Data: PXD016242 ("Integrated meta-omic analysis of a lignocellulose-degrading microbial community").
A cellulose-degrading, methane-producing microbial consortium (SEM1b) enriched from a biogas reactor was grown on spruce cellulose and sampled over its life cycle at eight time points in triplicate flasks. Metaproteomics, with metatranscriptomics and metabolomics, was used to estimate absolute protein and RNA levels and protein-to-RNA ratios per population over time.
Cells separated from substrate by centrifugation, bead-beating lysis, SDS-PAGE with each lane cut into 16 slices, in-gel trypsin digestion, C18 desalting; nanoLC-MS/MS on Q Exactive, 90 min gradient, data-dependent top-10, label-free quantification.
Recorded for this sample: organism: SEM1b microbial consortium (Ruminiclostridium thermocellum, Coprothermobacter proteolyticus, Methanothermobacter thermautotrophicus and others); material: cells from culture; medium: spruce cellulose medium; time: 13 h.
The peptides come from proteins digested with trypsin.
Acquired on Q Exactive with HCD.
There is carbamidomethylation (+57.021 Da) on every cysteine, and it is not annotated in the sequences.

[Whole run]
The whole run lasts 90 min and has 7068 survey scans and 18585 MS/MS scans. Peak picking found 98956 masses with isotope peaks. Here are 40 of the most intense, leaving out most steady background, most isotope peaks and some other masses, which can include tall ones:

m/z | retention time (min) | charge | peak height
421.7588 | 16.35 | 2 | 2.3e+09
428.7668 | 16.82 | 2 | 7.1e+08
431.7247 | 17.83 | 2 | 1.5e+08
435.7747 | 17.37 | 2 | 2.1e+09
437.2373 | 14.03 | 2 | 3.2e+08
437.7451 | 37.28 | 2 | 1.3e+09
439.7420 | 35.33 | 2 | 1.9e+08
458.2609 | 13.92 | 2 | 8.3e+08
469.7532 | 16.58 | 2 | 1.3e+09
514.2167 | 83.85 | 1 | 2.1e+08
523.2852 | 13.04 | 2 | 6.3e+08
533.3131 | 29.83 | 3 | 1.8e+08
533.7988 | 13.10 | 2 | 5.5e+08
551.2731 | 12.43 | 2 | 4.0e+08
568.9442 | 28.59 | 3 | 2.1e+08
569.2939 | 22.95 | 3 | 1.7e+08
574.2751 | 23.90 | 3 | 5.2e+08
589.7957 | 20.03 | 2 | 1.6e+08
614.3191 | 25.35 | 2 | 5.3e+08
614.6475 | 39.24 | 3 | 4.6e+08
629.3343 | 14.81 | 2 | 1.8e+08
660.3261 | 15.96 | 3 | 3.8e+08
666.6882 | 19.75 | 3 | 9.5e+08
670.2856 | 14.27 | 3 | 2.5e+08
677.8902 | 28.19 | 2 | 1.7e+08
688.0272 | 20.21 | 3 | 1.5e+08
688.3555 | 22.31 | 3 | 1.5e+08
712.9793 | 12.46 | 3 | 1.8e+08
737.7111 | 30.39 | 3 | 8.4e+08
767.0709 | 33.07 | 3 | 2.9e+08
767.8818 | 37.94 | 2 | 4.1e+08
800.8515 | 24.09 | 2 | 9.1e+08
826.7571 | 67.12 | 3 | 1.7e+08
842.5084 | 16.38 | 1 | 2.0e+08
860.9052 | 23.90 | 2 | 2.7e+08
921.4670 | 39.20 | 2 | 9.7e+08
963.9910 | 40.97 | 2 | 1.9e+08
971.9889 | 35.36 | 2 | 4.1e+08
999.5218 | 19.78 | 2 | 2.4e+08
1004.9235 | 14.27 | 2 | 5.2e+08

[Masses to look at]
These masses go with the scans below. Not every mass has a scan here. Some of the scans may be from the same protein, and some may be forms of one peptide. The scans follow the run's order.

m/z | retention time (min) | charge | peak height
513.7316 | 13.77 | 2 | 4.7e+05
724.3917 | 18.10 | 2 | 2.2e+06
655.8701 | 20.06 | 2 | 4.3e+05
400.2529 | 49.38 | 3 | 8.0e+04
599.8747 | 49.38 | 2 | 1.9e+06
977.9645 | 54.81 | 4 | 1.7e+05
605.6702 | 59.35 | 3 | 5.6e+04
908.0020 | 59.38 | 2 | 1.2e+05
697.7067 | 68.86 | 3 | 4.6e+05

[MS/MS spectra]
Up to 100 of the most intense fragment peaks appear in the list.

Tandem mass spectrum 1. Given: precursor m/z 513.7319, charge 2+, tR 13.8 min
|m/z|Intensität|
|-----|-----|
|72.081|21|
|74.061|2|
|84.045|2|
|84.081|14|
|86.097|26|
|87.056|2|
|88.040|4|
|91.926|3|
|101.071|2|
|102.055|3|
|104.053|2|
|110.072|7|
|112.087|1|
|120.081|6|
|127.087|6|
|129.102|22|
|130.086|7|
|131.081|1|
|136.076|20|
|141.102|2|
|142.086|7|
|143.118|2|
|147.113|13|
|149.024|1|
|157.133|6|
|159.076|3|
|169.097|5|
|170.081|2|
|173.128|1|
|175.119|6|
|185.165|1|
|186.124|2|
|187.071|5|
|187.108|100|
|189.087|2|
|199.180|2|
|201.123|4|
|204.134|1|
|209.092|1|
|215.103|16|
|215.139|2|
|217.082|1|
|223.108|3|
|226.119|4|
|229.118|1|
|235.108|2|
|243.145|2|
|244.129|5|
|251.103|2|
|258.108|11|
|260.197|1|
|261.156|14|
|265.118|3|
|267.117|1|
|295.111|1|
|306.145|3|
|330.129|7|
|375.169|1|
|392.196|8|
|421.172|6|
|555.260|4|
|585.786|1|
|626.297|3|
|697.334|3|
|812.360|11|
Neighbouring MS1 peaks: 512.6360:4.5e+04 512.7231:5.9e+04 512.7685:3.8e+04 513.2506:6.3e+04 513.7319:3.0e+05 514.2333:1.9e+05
Matches:
  DVDAAYMNK - confident, 98%
Protein: Keratin, type II cytoskeletal 6A (KRT6A, P02538, Homo sapiens) (or a close relative), a common contaminant
Fragment assignments:
mz,ion
187.108,a2
129.102,y1-H2O
72.081,imm V
136.076,imm Y
215.103,b2
261.156,y2
84.081,imm K-NH3
147.113,y1
258.108,int(DAA)
812.360,y7
392.196,y3
330.129,b3
130.086,y1-NH3
421.172,int(DAAY)
187.071,int(DA)
244.129,y2-NH3
88.040,a1
555.260,y4
697.334,y6
159.076,int(DA-CO)
626.297,y5
306.145,int(AAY)
235.108,int(AY)
104.053,imm M
243.145,y2-H2O
87.056,imm N
375.169,y3-NH3
295.111,int(YM)
267.117,int(YM-CO)

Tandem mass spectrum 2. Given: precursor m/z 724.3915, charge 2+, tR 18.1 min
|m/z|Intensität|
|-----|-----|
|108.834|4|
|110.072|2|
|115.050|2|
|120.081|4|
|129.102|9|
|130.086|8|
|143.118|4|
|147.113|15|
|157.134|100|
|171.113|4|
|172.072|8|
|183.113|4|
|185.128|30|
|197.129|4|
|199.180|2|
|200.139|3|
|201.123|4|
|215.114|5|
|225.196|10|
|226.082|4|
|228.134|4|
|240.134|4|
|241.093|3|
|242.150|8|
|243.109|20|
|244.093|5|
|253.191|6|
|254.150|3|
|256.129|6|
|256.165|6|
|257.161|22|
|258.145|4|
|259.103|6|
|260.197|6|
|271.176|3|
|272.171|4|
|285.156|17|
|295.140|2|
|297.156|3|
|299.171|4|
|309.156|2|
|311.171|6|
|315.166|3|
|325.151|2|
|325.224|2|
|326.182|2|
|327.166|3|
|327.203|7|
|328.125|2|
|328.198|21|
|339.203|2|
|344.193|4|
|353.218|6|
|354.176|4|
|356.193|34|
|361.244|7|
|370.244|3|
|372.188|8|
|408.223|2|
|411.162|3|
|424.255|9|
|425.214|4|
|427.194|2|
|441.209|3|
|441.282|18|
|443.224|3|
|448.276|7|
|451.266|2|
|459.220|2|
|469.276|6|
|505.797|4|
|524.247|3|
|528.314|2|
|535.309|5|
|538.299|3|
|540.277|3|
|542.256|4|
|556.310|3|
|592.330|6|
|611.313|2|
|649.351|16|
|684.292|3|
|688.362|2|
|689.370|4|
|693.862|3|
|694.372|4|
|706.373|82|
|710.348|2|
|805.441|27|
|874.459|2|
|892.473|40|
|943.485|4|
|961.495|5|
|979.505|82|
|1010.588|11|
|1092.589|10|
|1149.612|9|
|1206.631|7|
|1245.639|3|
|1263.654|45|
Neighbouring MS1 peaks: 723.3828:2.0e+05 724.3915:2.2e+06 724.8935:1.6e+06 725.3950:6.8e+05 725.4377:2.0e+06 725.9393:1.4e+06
Matches:
  AIGGGLSSVGGGSSTIK - confident, 99%
Protein: Keratin, type II cytoskeletal 6A (KRT6A, P02538, Homo sapiens) (or a close relative), a common contaminant
Fragment assignments:
mz,ion
157.134,a2
979.505,y11
706.373,y8
1263.654,y15
892.473,y10
356.193,b5
185.128,b2
805.441,y9
328.198,a5
441.282,a6
285.156,int(IGGG)
649.351,y7
147.113,y1
1092.589,y12
129.102,y1-H2O
1149.612,y13
130.086,y1-NH3
172.072,int(GGG)
242.150,b3
1206.631,y14
448.276,y4
361.244,y3
260.197,y2
259.103,int(GGGS)
469.276,b6
592.330,y6
961.495,y11-H2O
535.309,y5
228.134,int(IGG)
143.118,int(IG-CO)
299.171,b4
201.123,int(LS)
240.134,int(GLS-H2O)
171.113,int(IG)
258.145,int(GLS)
183.113,int(LS-H2O)
538.299,b7-H2O
315.166,int(GGLS)
1245.639,y15-H2O
556.310,b7
271.176,a4
874.459,y10-H2O
688.362,y8-H2O
115.050,int(GG)
528.314,a7
451.266,b6-H2O

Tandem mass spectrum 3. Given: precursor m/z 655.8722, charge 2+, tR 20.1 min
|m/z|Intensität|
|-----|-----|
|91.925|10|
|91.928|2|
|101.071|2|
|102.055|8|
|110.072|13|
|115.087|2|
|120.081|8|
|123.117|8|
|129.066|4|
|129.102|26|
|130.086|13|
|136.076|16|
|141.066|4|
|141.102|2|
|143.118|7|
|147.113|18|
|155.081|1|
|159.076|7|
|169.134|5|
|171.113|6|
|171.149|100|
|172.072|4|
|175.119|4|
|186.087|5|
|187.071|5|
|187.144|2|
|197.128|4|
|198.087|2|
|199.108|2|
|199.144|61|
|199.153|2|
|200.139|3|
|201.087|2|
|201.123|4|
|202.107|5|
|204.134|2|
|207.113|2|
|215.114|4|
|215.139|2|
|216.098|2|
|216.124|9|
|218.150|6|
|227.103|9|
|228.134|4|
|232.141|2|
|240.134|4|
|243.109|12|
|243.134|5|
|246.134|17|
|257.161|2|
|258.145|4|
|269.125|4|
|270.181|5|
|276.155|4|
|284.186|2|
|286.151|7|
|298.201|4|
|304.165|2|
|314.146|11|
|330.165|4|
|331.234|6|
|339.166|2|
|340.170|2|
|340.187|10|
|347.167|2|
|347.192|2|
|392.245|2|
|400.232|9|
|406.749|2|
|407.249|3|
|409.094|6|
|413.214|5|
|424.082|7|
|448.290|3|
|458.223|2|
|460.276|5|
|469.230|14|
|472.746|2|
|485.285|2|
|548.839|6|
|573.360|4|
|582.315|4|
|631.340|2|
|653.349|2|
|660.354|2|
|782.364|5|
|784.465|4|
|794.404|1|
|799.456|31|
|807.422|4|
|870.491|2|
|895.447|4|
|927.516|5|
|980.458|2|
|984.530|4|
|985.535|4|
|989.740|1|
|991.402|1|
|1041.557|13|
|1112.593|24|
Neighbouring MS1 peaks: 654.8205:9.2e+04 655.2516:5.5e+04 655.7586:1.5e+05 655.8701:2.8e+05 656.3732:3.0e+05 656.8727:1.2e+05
Matches:
  VVAGGGAPEIEIAK - confident, 99%
Protein: Thermosome subunit beta (thsB, O26885, Methanothermobacter thermautotrophicus)
Fragment assignments:
mz,ion
171.149,a2
199.144,b2
799.456,y7
129.102,y1-H2O
1112.593,y12
147.113,y1
469.230,int(PEIE)
1041.557,y11
130.086,y1-NH3
243.109,int(AGGG)
340.187,int(PEI)
400.232,y7 2+
227.103,int(PE)
102.055,imm E
143.118,int(VA-CO)
171.113,int(VA)
218.150,y2
331.234,y3
460.276,y4
270.181,b3
243.134,int(EI)
927.516,y9
186.087,int(AGG)
129.066,int(AG)
985.535,y10 isotope
984.530,y10
228.134,int(VAG)
582.315,int(PEIEI)
201.123,y2-NH3
573.360,y5
172.072,int(GGG)
200.139,y2-H2O
653.349,int(PEIEIA)
870.491,y8
215.139,int(EI-CO)
199.108,int(PE-CO)
101.071,int(AG-CO)

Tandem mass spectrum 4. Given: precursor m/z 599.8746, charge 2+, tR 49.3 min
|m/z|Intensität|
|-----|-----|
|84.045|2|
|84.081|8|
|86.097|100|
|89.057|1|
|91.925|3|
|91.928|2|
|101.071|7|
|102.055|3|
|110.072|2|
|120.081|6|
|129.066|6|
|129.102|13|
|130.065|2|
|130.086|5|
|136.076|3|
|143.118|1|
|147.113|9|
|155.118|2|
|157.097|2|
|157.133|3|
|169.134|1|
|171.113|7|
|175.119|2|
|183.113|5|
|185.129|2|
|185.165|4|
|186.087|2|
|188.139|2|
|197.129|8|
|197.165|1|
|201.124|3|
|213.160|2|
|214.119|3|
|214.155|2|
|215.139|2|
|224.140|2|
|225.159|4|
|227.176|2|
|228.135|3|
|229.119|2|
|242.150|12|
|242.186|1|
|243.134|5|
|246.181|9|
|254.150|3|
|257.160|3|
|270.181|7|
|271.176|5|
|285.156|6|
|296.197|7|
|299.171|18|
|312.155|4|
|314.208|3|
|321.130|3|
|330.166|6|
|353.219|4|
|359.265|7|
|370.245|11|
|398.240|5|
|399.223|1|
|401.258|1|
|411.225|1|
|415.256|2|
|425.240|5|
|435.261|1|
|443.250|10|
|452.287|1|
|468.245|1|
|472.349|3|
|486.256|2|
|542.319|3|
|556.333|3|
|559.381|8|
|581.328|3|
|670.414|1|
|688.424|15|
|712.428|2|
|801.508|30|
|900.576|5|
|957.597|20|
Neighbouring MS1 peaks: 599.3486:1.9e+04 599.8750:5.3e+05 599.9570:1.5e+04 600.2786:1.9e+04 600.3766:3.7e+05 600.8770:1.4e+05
Matches:
  GAIGVIESLIVK - confident, 99%
Protein: CO-methylating acetyl-CoA synthase (TEPIRE1_0613, F4LVQ2, Tepidanaerobacter acetatoxydans)
Fragment assignments:
mz,ion
86.097,imm L/I
801.508,y7
957.597,y9
299.171,b4
688.424,y6
129.102,y1-H2O
242.150,b3
370.245,a5
443.250,int(IESL)
246.181,y2
147.113,y1
559.381,y5
84.081,imm K-NH3
171.113,int(IG)
359.265,y3
101.071,a2
296.197,int(SLI-H2O)
270.181,int(IGV)
330.166,int(IES)
129.066,b2
398.240,b5
183.113,int(SL-H2O)
271.176,a4
900.576,y8
243.134,int(IE)
130.086,y1-NH3
312.155,int(IES-H2O)
185.165,int(VI-CO)
201.124,int(SL)
314.208,int(SLI)
472.349,y4
102.055,imm E
157.133,int(AI-CO)
213.160,int(VI)
157.097,int(GV)
215.139,int(IE-CO)
84.045,imm E-H2O
227.176,int(LI)
224.140,b3-H2O
214.155,a3
185.129,int(AI)
401.258,y7 2+
143.118,int(IG-CO)
670.414,y6-H2O
399.223,int(GVIE)

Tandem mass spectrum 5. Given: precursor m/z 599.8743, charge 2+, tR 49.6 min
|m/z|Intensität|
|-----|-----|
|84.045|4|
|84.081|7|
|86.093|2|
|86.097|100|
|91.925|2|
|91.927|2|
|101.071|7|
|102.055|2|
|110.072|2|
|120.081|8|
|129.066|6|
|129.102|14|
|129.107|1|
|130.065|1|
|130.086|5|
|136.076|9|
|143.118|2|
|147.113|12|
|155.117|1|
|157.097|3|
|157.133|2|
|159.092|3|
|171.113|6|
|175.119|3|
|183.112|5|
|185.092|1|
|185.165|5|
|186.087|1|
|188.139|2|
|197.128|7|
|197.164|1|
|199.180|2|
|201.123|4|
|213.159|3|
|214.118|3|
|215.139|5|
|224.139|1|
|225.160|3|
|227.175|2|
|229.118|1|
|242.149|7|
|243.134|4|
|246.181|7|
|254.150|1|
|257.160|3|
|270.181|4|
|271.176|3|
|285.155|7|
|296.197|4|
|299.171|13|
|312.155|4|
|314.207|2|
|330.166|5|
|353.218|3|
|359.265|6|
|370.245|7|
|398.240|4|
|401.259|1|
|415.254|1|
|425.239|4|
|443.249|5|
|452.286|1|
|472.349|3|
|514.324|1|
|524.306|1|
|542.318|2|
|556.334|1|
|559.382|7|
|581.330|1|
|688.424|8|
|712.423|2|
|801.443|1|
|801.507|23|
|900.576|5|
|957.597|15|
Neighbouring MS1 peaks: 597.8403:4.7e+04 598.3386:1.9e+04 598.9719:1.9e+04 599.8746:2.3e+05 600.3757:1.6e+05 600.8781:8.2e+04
Same precursor as scan 4 and at about the same time. The peaks in common include that scan's y3, y4, y5, y6, y7, y7 2+, y8 and y9.
Matches:
  GAIGVIESLIVK - confident, 99%
Protein: CO-methylating acetyl-CoA synthase (TEPIRE1_0613, F4LVQ2, Tepidanaerobacter acetatoxydans)
Fragment assignments:
mz,ion
86.097,imm L/I
801.507,y7
957.597,y9
129.102,y1-H2O
299.171,b4
147.113,y1
688.424,y6
242.149,b3
84.081,imm K-NH3
246.181,y2
101.071,a2
559.382,y5
370.245,a5
359.265,y3
171.113,int(IG)
129.066,b2
183.112,int(SL-H2O)
215.139,int(IE-CO)
443.249,int(IESL)
900.576,y8
185.165,int(VI-CO)
330.166,int(IES)
130.086,y1-NH3
398.240,b5
243.134,int(IE)
201.123,int(SL)
296.197,int(SLI-H2O)
84.045,imm E-H2O
312.155,int(IES-H2O)
270.181,int(IGV)
271.176,a4
157.097,int(GV)
213.159,int(VI)
472.349,y4
102.055,imm E
314.207,int(SLI)
227.175,int(LI)
143.118,int(IG-CO)
199.180,int(LI-CO)
401.259,y7 2+
224.139,b3-H2O

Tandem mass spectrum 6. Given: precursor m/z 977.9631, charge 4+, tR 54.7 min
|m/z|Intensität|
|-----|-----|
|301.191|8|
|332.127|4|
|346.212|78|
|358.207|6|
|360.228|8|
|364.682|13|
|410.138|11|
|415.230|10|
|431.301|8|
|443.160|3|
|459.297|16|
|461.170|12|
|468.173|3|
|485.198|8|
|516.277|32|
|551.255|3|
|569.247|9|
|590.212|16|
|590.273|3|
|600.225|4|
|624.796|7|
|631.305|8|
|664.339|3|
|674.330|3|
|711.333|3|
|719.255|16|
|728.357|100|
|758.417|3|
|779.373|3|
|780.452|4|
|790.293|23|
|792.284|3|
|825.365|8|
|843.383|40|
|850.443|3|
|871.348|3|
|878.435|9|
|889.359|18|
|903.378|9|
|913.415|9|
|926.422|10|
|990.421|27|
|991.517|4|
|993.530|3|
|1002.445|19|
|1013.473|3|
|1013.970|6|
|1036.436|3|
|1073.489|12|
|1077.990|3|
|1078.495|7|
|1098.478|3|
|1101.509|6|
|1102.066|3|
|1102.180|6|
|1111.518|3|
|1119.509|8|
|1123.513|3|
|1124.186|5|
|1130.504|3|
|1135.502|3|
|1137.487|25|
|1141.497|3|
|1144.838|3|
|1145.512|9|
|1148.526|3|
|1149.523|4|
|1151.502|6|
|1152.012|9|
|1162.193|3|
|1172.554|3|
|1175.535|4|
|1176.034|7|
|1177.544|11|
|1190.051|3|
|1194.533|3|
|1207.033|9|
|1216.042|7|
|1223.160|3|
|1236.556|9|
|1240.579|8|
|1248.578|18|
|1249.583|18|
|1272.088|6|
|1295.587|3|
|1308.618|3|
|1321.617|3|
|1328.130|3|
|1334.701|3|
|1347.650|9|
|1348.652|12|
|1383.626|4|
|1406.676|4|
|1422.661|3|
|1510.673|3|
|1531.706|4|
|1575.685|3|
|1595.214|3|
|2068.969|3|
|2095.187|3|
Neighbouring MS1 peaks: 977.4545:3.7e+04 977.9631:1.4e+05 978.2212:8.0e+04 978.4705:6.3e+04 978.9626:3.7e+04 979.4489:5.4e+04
Matches: unknown

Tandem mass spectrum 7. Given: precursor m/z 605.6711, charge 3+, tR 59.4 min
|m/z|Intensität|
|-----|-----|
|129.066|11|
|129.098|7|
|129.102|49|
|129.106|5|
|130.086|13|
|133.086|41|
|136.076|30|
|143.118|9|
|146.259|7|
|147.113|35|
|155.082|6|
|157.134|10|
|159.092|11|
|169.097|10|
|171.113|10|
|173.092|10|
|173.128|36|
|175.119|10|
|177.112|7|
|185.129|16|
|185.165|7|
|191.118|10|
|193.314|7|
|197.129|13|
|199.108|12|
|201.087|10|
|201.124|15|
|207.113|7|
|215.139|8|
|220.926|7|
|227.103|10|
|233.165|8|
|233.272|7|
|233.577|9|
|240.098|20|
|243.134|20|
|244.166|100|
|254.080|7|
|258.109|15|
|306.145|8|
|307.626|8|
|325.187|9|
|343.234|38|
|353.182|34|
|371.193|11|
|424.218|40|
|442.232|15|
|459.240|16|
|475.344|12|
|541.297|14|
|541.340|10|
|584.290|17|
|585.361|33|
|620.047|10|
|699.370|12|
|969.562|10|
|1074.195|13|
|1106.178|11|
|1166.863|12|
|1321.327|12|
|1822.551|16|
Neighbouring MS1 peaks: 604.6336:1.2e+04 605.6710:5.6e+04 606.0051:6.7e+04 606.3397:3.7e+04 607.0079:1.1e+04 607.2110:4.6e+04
Matches:
  EQLAVSAFAEALEIVPK - confident, 99%
Protein: Thermosome subunit beta (thsB, O26885, Methanothermobacter thermautotrophicus)
Fragment assignments:
mz,ion
244.166,y2
129.102,y1-H2O
424.218,b4-H2O
343.234,y3
147.113,y1
353.182,b3-H2O
585.361,y5
240.098,b2-H2O
258.109,b2
442.232,b4
541.297,b5
130.086,y1-NH3
699.370,b7
371.193,b3
969.562,y9
306.145,int(SAF)

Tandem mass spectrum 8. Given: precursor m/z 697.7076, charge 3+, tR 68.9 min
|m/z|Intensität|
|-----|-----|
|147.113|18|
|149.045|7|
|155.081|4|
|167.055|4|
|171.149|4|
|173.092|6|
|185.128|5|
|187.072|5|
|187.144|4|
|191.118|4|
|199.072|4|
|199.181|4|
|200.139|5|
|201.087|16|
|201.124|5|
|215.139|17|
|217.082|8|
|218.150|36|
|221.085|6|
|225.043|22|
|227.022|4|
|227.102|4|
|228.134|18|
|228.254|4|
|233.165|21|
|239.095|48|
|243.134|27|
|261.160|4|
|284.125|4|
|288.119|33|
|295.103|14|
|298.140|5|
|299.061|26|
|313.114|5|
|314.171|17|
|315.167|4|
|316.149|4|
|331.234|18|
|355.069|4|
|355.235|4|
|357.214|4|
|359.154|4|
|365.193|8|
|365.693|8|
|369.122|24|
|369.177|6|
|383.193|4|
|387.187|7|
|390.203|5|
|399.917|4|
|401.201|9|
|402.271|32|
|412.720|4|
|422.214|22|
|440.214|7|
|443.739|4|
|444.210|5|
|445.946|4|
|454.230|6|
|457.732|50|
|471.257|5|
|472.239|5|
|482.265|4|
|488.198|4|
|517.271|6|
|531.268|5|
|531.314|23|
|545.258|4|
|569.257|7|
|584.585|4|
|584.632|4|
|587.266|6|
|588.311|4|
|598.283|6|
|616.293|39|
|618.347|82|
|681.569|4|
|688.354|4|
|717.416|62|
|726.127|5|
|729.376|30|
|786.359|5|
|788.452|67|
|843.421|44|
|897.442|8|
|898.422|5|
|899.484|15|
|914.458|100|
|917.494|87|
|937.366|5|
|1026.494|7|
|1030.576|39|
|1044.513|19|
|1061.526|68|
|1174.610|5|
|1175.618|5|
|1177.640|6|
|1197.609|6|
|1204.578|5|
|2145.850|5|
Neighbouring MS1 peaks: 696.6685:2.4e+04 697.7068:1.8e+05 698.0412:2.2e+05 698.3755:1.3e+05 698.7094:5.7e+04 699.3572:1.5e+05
Matches: unidentified

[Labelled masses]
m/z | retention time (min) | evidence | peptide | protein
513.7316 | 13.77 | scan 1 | DVDAAYMNK | KRT6A of Homo sapiens (or a close relative), a contaminant
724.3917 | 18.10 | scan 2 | AIGGGLSSVGGGSSTIK | KRT6A of Homo sapiens (or a close relative), a contaminant
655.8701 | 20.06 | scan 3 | VVAGGGAPEIEIAK | thsB
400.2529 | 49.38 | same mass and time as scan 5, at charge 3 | GAIGVIESLIVK | CO-methylating acetyl-CoA synthase (F4LVQ2)
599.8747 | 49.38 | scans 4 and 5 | GAIGVIESLIVK | CO-methylating acetyl-CoA synthase (F4LVQ2)
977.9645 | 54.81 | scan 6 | unassigned | -
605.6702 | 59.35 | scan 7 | EQLAVSAFAEALEIVPK | thsB
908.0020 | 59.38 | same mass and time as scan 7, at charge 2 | EQLAVSAFAEALEIVPK | thsB
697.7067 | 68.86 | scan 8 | unassigned | -

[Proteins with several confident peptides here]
- Scans 1 and 2: 2 peptides of Keratin, type II cytoskeletal 6A (KRT6A, P02538, Homo sapiens), a common contaminant. These scans cover residues 273-281 and 534-550 of its 564 residues.
- Scans 3 and 7: 2 peptides of Thermosome subunit beta (thsB, O26885, Methanothermobacter thermautotrophicus). These scans cover residues 400-413 and 426-442 of its 538 residues.